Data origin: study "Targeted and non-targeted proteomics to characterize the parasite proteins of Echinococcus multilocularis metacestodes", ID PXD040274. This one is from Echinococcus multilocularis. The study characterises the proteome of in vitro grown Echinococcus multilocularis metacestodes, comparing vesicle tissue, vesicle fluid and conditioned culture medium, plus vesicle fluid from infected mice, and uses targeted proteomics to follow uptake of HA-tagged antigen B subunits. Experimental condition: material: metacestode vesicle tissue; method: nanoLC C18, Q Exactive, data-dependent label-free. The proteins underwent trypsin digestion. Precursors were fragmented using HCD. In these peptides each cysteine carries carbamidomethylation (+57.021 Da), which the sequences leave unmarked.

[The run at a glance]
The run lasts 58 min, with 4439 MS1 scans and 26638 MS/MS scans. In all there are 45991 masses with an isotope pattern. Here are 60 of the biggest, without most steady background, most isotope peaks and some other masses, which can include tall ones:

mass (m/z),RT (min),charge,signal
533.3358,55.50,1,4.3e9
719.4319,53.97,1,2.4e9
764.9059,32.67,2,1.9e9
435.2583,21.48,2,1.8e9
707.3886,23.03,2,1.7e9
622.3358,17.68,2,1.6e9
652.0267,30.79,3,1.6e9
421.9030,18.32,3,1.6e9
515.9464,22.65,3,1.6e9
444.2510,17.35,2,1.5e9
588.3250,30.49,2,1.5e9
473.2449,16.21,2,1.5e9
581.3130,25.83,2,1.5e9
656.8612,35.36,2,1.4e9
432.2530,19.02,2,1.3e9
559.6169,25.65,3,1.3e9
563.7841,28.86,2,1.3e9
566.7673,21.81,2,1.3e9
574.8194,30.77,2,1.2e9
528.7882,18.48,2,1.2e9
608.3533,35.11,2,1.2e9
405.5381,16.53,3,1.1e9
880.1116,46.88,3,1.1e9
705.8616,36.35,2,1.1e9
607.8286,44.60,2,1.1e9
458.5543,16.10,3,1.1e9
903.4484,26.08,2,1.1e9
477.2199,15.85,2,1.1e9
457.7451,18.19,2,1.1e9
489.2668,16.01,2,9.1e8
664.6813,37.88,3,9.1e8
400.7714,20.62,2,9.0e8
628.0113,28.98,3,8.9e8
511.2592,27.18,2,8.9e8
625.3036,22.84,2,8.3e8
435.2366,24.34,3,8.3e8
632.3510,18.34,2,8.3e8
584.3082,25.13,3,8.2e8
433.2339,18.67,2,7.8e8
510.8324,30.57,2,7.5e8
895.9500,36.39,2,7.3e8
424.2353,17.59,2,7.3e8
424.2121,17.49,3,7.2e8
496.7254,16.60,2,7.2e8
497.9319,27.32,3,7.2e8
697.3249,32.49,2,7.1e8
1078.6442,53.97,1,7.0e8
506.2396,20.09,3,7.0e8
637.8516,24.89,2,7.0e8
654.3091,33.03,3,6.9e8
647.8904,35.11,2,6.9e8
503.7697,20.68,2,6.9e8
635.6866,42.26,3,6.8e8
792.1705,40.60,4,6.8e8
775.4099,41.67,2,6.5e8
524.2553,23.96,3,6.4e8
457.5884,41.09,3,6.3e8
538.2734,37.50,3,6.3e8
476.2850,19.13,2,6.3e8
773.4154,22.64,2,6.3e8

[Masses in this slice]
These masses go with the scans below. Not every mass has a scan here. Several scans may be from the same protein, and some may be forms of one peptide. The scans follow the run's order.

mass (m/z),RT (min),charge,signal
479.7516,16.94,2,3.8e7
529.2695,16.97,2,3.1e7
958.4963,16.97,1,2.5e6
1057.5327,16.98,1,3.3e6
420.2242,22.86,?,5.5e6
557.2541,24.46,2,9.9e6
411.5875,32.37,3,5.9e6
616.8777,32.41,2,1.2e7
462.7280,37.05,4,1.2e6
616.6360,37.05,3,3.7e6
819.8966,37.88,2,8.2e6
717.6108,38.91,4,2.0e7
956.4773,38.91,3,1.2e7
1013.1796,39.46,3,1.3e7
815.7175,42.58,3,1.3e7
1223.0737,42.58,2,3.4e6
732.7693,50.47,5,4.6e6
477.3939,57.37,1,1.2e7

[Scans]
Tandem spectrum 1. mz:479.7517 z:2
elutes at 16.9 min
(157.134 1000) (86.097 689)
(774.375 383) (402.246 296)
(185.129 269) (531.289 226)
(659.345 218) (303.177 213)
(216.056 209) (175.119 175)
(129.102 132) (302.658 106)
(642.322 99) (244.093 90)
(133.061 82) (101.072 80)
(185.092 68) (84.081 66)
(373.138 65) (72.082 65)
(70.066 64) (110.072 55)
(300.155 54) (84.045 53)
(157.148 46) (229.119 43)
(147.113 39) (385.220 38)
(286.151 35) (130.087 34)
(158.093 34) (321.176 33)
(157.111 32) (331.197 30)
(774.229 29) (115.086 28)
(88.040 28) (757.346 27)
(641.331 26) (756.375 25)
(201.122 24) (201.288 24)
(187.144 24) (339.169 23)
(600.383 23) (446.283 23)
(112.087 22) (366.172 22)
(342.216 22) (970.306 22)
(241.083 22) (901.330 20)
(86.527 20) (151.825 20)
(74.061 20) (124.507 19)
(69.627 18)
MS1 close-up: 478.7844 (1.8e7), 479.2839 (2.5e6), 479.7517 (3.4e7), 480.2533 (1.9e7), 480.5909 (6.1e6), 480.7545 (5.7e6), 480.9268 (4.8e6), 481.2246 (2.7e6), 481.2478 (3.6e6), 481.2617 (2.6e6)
Assigned peaks:
175.119: y1 +R
303.177: y3 +GA
402.246: y4 +V
531.289: y5 +E
659.345: y6 +Q
774.375: y7 +D
185.129: b2 +AL
300.155: b3 +D
158.093: y1-NH3
286.151: y3-NH3
385.220: y4-NH3
641.331: y6-H2O
642.322: y6-NH3
321.176: y6-H2O^2+
757.346: y7-NH3
157.134: a2
201.122: int LD-CO
229.119: int LD
244.093: int DQ
373.138: int DQE
72.082: imm. V
84.045: imm. E-H2O
86.097: imm. L/I
88.040: imm. D
101.072: imm. Q
112.087: imm. R-NH3
Peptide: ALDQEVGAR
Assignment confidence: 99%
Next best: none

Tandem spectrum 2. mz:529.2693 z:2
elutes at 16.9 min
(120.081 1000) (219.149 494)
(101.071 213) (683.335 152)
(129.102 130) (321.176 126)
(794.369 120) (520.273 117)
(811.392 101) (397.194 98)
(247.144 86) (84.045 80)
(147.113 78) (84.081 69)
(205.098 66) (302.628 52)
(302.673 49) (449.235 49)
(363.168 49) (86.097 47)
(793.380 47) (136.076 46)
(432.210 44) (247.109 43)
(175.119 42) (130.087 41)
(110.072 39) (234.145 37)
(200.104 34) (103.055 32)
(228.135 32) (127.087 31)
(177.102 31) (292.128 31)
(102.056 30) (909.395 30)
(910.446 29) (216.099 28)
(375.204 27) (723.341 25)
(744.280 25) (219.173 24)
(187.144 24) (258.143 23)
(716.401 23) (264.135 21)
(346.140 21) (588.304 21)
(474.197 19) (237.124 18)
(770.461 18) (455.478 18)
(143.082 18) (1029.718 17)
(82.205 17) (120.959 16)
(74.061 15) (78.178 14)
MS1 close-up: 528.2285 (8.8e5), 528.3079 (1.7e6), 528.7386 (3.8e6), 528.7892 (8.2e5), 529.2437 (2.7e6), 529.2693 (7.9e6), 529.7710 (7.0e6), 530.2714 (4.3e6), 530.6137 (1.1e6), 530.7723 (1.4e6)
Assigned peaks:
147.113: y1 +K
234.145: y2 +S
321.176: y3 +S
449.235: y4 +Q
520.273: y5 +A
683.335: y6 +Y
811.392: y7 +Q
247.144: b2 +FV
375.204: b3 +Q
129.102: y1-H2O
130.087: y1-NH3
432.210: y4-NH3
793.380: y7-H2O
794.369: y7-NH3
397.194: y7-H2O^2+
219.149: a2
200.104: int AQ
216.099: int QS
228.135: int VQ
264.135: int QY-CO
292.128: int QY
363.168: int QYA
84.045: imm. Q-NH3
84.081: imm. K-NH3
101.071: imm. Q
120.081: imm. F
136.076: imm. Y
Peptide: FVQYAQSSK
Assignment confidence: 99%
Next best: none

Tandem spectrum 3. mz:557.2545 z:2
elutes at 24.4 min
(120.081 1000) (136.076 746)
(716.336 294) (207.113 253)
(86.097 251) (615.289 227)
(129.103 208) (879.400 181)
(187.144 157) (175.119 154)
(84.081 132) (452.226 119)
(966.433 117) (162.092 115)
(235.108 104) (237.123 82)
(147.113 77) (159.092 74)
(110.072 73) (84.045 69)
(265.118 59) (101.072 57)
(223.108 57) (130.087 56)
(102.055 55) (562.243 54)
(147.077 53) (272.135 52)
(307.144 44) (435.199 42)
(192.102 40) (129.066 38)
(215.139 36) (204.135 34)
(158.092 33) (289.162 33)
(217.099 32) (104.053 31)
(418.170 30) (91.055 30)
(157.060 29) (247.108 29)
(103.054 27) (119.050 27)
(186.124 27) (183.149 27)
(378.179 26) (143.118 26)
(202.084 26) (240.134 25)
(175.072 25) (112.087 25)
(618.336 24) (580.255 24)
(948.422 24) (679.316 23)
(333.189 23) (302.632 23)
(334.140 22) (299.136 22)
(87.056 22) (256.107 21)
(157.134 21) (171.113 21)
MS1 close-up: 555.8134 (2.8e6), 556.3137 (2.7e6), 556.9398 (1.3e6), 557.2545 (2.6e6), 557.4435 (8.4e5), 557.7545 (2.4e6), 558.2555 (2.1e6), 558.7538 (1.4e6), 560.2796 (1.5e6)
Assigned peaks:
175.119: y1 +R
289.162: y2 +N
452.226: y3 +Y
615.289: y4 +Y
716.336: y5 +T
879.400: y6 +Y
966.433: y7 +S
235.108: b2 +FS
158.092: y1-NH3
272.135: y2-NH3
435.199: y3-NH3
948.422: y7-H2O
217.099: b2-H2O
207.113: a2
237.123: int YT-CO
247.108: int YT-H2O
265.118: int YT
87.056: imm. N
112.087: imm. R-NH3
120.081: imm. F
136.076: imm. Y
Peptide: FSYTYYNR
Assignment confidence: 99%
Next best: none

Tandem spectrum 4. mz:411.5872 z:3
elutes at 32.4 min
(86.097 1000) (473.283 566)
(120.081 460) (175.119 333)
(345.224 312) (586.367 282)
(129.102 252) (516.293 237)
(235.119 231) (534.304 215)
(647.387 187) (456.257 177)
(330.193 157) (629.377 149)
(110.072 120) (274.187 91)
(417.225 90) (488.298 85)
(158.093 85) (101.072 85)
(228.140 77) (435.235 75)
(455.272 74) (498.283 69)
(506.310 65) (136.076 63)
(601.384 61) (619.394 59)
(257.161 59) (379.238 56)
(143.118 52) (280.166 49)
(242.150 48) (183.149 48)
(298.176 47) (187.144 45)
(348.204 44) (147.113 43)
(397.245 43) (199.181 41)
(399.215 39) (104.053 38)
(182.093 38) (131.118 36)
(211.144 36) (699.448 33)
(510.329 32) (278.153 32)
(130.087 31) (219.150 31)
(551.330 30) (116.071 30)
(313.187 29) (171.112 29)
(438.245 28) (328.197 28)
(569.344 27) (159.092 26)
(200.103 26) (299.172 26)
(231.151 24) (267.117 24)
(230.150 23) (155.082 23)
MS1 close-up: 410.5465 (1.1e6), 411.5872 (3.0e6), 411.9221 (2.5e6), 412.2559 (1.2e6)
Assigned peaks:
175.119: y1 +R
274.187: y2 +V
345.224: y3 +A
473.283: y4 +Q
586.367: y5 +L
699.448: y6 +L
235.119: b2 +HP
348.204: b3 +I
435.235: b4 +S
534.304: b5 +V
647.387: b6 +L
158.093: y1-NH3
257.161: y2-NH3
328.197: y3-NH3
455.272: y4-H2O
456.257: y4-NH3
569.344: y5-NH3
330.193: b3-H2O
417.225: b4-H2O
516.293: b5-H2O
629.377: b6-H2O
506.310: a5
619.394: a6
143.118: int AV-CO
171.112: int AV
183.149: int PI-CO
200.103: int QA
211.144: int PI
242.150: int LQ
280.166: int PIS-H2O
298.176: int PIS
299.172: int QAV
313.187: int LQA
397.245: int PISV
510.329: int PISVL
86.097: imm. L/I
101.072: imm. Q
110.072: imm. H
Peptide: HPISVLLQAVR
Assignment confidence: 99%
Next best: none

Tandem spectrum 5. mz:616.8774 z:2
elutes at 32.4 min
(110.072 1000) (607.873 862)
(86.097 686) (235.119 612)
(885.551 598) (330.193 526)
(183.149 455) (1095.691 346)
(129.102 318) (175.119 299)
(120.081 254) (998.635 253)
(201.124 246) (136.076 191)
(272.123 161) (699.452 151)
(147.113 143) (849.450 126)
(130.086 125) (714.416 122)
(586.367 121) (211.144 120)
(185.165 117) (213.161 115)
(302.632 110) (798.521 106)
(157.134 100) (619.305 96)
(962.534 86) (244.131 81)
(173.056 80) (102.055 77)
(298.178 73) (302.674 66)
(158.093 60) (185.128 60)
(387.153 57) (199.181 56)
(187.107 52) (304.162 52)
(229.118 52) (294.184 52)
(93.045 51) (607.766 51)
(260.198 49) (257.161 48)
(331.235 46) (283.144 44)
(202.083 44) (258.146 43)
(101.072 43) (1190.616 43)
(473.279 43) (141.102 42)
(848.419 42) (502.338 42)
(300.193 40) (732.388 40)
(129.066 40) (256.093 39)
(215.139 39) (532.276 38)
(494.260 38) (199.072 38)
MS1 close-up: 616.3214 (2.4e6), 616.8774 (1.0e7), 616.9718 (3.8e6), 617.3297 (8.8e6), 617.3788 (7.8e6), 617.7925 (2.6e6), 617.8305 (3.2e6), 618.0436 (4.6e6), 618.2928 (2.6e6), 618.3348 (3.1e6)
The same neutral mass as scan 4, in a different charge state and at about the same time. Recurring here: scan 4's b2, y1, y4, y5 and y6.
Assigned peaks:
175.119: y1 +R
473.279: y4 +QAV
586.367: y5 +L
699.452: y6 +L
798.521: y7 +V
885.551: y8 +S
998.635: y9 +I
1095.691: y10 +P
235.119: b2 +HP
158.093: y1-NH3
257.161: y2-NH3
330.193: b3-H2O
607.873: prec-H2O^2+
183.149: int PI-CO
185.165: int VL-CO
187.107: int SV
201.124: int IS
211.144: int PI
213.161: int VL
298.178: int PIS
300.193: int ISV
86.097: imm. L/I
101.072: imm. Q
110.072: imm. H
Peptide: HPISVLLQAVR
Assignment confidence: 99%
Next best: none

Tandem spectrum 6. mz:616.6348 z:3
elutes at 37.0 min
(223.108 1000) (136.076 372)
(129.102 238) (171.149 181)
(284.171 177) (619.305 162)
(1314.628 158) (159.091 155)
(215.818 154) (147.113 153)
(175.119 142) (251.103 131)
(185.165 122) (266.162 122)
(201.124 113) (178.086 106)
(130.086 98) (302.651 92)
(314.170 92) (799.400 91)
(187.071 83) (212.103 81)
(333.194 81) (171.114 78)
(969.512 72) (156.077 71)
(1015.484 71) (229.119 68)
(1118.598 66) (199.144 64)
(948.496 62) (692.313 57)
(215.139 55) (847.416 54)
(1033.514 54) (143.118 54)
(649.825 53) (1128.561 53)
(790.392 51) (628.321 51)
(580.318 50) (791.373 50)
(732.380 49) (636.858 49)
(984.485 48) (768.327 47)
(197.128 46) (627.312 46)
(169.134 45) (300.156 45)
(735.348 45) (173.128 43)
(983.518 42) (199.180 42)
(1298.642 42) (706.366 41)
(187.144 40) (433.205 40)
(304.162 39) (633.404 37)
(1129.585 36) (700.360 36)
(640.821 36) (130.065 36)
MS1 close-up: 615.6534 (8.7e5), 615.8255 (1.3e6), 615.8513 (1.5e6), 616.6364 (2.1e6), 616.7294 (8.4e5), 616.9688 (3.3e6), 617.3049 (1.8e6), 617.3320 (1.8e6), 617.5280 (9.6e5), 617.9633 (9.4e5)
Assigned peaks:
147.113: y1 +K
284.171: y2 +H
627.312: y5 +DLD
983.518: y8 +SIR
1298.642: y10 +WE
649.825: y10^2+
706.366: y11^2+ +I
799.400: y13^2+ +GE
251.103: b2 +SY
129.102: y1-H2O
130.086: y1-NH3
266.162: y2-H2O
640.821: y10-H2O^2+
790.392: y13-H2O^2+
223.108: a2
173.128: int SI-CO
187.071: int GE
201.124: int SI
229.119: int DL
300.156: int GEI
136.076: imm. Y
159.091: imm. W
Peptide: SYGEIWESIRDLDHK
Assignment confidence: 99%
Next best: none

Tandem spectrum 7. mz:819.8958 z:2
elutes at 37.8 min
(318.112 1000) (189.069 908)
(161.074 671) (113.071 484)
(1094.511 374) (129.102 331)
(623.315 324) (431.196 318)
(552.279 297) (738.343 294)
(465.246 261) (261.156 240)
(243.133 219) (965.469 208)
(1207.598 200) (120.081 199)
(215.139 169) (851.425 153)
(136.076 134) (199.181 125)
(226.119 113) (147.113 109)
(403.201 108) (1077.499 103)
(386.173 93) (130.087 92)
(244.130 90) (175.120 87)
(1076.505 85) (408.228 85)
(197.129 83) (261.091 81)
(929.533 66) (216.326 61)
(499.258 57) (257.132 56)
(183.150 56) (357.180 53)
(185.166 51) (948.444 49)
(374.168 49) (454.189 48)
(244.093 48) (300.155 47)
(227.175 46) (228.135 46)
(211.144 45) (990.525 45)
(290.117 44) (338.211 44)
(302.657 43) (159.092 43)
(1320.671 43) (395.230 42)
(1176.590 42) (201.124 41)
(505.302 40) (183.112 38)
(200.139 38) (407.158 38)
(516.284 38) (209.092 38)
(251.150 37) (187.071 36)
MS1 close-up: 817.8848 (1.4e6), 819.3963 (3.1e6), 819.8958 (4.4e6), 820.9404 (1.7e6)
Assigned peaks:
147.113: y1 +K
261.156: y2 +N
408.228: y3 +F
465.246: y4 +G
552.279: y5 +S
623.315: y6 +A
738.343: y7 +D
851.425: y8 +L
965.469: y9 +N
1094.511: y10 +E
1207.598: y11 +I
1320.671: y12 +L
189.069: b2 +GM
318.112: b3 +E
431.196: b4 +L
129.102: y1-H2O
130.087: y1-NH3
244.130: y2-NH3
948.444: y9-NH3
1076.505: y10-H2O
161.074: a2
290.117: a3
403.201: a4
187.071: int DA
199.181: int LI-CO
200.139: int NL-CO
215.139: int EL-CO
227.175: int LI
228.135: int NL
243.133: int EL
244.093: int EN
261.091: int ME
300.155: int LDA
357.180: int IEN
120.081: imm. F
1077.499: y10-H2O 13C
Peptide: GMELIENLDASGFNK as its M+1 isotope
Assignment confidence: 99%
Next best: none

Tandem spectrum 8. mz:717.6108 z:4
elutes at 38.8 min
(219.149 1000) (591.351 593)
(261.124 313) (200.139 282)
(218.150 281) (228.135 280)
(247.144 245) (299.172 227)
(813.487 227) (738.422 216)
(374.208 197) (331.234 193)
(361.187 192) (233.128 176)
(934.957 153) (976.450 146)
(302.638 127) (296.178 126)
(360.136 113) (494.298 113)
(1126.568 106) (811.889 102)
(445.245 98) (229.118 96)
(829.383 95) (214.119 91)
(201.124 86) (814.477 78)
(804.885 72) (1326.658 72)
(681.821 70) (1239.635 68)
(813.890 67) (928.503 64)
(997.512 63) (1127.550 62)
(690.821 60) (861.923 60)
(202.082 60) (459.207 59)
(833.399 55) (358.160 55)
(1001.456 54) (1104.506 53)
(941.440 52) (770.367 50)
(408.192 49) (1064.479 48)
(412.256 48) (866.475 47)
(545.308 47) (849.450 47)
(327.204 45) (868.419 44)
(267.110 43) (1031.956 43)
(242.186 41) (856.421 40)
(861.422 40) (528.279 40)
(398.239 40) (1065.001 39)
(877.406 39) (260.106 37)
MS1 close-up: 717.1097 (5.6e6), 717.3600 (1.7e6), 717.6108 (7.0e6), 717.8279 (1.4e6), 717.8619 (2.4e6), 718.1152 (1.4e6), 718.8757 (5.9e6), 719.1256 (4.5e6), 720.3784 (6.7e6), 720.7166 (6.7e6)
Assigned peaks:
218.150: y2 +AK
331.234: y3 +I
494.298: y4 +Y
591.351: y5 +P
296.178: y5^2+
738.422: y6 +F
866.475: y7 +Q
997.512: y8 +M
1126.568: y9 +E
1239.635: y10 +I
1326.658: y11 +S
976.450: y16^2+
1104.506: y18^2+ +KQ
247.144: b2 +FV
361.187: b3 +N
545.308: b5 +LA
770.367: b13^2+
813.890: b14^2+ +S
934.957: b16^2+ +IE
200.139: y2-H2O
201.124: y2-NH3
849.450: y7-NH3
1031.956: y17-NH3^2+
528.279: b5-NH3
804.885: b14-H2O^2+
861.422: b15-H2O^2+
861.923: b15-NH3^2+
219.149: a2
214.119: int VN
228.135: int NL
233.128: int PY-CO
242.186: int LK
260.106: int MQ
261.124: int PY
267.110: int EH
299.172: int NLA
327.204: int VNL
374.208: int PYI
398.239: int VNLA
408.192: int FPY
412.256: int NLAL
445.245: int PYIA
Peptide: FVNLALKQDEDEHSIEMQFPYIAK as its M+2 isotope
Assignment confidence: 99%
Next best: none

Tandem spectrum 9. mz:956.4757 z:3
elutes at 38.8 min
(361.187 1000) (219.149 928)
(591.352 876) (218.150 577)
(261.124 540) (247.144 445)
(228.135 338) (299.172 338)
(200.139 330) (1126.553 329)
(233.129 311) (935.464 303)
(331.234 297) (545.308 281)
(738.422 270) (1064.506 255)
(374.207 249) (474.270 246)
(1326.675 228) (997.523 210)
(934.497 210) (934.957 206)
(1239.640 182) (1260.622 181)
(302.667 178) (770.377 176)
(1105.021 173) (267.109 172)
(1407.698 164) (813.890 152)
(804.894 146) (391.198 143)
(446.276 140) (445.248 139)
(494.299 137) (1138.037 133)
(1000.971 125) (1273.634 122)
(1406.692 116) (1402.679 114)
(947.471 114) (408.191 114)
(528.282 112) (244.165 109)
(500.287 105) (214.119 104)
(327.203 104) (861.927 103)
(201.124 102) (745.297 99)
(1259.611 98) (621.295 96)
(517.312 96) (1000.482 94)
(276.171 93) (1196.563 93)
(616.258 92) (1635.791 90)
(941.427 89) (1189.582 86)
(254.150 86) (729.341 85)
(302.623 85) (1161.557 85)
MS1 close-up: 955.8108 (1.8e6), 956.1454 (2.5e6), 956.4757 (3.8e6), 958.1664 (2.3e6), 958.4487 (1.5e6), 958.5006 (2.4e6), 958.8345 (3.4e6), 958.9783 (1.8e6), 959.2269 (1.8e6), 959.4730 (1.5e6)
Assigned peaks:
218.150: y2 +AK
331.234: y3 +I
494.299: y4 +Y
591.352: y5 +P
738.422: y6 +F
997.523: y8 +MQ
1126.553: y9 +E
1239.640: y10 +I
1326.675: y11 +S
1196.563: y20^2+
247.144: b2 +FV
361.187: b3 +N
474.270: b4 +L
545.308: b5 +A
1273.634: b11
1402.679: b12 +E
770.377: b13^2+ +H
813.890: b14^2+ +S
934.957: b16^2+ +IE
1000.482: b17^2+ +M
1064.506: b18^2+ +Q
1138.037: b19^2+ +F
200.139: y2-H2O
201.124: y2-NH3
528.282: b5-NH3
804.894: b14-H2O^2+
861.927: b15-NH3^2+
219.149: a2
446.276: a4
517.312: a5
214.119: int VN
228.135: int NL
233.129: int PY-CO
261.124: int PY
267.109: int EH
299.172: int NLA
327.203: int VNL
374.207: int PYI
408.191: int FPY
445.248: int PYIA
935.464: b16^2+ 13C
Peptide: FVNLALKQDEDEHSIEMQFPYIAK as its M+2 isotope
Assignment confidence: 99%
Next best: none

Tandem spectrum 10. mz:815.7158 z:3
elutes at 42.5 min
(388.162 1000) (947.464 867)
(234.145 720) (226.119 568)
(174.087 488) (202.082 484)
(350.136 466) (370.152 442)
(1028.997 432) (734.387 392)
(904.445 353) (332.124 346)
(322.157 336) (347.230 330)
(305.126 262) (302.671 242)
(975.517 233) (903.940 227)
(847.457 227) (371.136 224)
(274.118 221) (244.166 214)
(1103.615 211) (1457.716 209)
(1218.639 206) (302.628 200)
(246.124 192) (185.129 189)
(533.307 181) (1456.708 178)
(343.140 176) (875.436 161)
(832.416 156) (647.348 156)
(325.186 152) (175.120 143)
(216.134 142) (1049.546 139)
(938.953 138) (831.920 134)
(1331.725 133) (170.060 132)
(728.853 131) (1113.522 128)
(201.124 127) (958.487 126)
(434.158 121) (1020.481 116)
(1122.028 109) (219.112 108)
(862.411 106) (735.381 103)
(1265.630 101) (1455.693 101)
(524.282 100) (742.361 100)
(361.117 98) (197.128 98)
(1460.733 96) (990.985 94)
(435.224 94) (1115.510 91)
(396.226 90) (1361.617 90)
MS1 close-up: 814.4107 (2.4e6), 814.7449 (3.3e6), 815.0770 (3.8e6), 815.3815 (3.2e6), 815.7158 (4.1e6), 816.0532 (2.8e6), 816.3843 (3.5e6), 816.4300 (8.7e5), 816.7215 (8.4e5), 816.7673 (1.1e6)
Assigned peaks:
234.145: y2 +SK
347.230: y3 +L
533.307: y4 +W
647.348: y5 +N
734.387: y6 +S
847.457: y7 +L
975.517: y8 +Q
1103.615: y9 +K
1218.639: y10 +D
1331.725: y11 +L
831.920: y14^2+ +SDE
875.436: y15^2+ +S
903.940: y16^2+ +G
947.464: y17^2+ +S
1028.997: y18^2+ +Y
1122.028: y19^2+ +W
202.082: b2 +NS
388.162: b3 +W
216.134: y2-H2O
958.487: y8-NH3
938.953: y17-NH3^2+
1020.481: y18-NH3^2+
1113.522: y19-NH3^2+
370.152: b3-H2O
371.136: b3-NH3
174.087: a2
201.124: int LS
246.124: int SW-CO
274.118: int SW
832.416: y14^2+ 13C
904.445: y16^2+ 13C
Peptide: NSWYSGSSDELDKQLSNWLSK as its M+1 isotope
Assignment confidence: 99%
Next best: none

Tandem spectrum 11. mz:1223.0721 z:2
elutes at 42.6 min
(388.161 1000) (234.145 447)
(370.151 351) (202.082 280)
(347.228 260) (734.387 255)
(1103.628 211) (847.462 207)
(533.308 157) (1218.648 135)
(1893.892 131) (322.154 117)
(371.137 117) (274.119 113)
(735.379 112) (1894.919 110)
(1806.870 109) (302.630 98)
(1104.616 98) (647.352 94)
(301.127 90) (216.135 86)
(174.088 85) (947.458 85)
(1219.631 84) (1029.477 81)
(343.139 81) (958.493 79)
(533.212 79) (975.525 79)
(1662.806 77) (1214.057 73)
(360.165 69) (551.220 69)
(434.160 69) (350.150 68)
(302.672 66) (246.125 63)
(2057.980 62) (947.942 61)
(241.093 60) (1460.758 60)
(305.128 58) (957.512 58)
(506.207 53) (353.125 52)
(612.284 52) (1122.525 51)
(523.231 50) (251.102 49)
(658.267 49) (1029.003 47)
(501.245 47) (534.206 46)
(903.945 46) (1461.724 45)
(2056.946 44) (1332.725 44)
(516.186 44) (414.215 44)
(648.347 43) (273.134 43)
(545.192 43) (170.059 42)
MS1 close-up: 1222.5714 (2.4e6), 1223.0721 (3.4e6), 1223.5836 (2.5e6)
Assigned peaks:
234.145: y2 +SK
347.228: y3 +L
533.308: y4 +W
647.352: y5 +N
734.387: y6 +S
847.462: y7 +L
975.525: y8 +Q
1103.628: y9 +K
1218.648: y10 +D
1460.758: y12 +EL
1662.806: y14 +SD
1806.870: y16 +GS
903.945: y16^2+
1893.892: y17 +S
947.458: y17^2+
2056.946: y18 +Y
1029.003: y18^2+
202.082: b2 +NS
388.161: b3 +W
551.220: b4 +Y
216.135: y2-H2O
957.512: y8-H2O
958.493: y8-NH3
370.151: b3-H2O
371.137: b3-NH3
533.212: b4-H2O
534.206: b4-NH3
174.088: a2
360.165: a3
523.231: a4
1214.057: prec-NH3^2+
246.125: int SW-CO
251.102: int YS
273.134: int NW-CO
274.119: int SW
301.127: int NW
322.154: int WY-CO
350.150: int WY
414.215: int NWL
501.245: int LSNW
Peptide: NSWYSGSSDELDKQLSNWLSK as its M+1 isotope
Assignment confidence: 99%
Next best: none

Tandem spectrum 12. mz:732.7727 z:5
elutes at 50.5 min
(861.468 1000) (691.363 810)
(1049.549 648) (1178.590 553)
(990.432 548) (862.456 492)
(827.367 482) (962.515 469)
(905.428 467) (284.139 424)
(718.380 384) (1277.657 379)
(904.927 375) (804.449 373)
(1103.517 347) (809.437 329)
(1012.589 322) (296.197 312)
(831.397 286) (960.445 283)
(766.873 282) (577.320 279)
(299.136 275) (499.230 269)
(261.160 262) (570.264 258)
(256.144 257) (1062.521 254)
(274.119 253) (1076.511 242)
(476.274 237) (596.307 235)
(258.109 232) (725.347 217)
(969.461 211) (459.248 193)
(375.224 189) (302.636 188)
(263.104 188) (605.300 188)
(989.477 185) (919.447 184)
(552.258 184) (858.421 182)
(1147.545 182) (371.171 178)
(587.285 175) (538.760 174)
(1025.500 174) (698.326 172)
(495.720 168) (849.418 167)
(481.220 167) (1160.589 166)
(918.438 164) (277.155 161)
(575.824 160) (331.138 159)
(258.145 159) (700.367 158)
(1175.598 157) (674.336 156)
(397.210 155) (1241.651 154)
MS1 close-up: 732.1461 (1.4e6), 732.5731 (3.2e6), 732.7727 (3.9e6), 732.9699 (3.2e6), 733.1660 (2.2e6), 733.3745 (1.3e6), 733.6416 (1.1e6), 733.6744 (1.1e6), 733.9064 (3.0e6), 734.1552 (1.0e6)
Assigned peaks: no assignments
Peptide: no confident match

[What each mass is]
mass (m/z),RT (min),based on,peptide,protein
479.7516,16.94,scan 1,ALDQEVGAR,Memo-like protein (A0A087W1N6)
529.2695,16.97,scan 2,FVQYAQSSK,Memo-like protein (A0A087W1N6)
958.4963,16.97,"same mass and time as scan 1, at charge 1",ALDQEVGAR,Memo-like protein (A0A087W1N6)
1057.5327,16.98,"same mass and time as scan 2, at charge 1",FVQYAQSSK,Memo-like protein (A0A087W1N6)
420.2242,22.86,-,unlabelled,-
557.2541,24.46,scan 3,FSYTYYNR,Memo-like protein (A0A087W1N6)
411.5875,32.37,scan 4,HPISVLLQAVR,Memo-like protein (A0A087W1N6)
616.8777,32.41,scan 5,HPISVLLQAVR,Memo-like protein (A0A087W1N6)
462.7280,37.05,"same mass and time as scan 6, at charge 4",SYGEIWESIRDLDHK,Memo-like protein (A0A087W1N6)
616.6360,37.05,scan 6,SYGEIWESIRDLDHK,Memo-like protein (A0A087W1N6)
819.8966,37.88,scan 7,GMELIENLDASGFNK as its M+1 isotope,Memo-like protein (A0A087W1N6)
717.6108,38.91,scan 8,FVNLALKQDEDEHSIEMQFPYIAK as its M+2 isotope,Memo-like protein (A0A087W1N6)
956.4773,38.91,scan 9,FVNLALKQDEDEHSIEMQFPYIAK as its M+2 isotope,Memo-like protein (A0A087W1N6)
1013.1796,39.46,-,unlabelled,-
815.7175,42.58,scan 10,NSWYSGSSDELDKQLSNWLSK as its M+1 isotope,Memo-like protein (A0A087W1N6)
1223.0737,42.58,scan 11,NSWYSGSSDELDKQLSNWLSK as its M+1 isotope,Memo-like protein (A0A087W1N6)
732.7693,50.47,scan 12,unlabelled,-
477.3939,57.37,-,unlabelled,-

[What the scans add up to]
- Scans 1, 2, 3, 4, 5, 6, 7, 8, 9, 10 and 11: 8 peptides of Memo-like protein (EmuJ_000237250, A0A087W1N6). These scans cover residues 10-30, 115-138, 193-230, 243-262 and 267-275 of its 294 residues.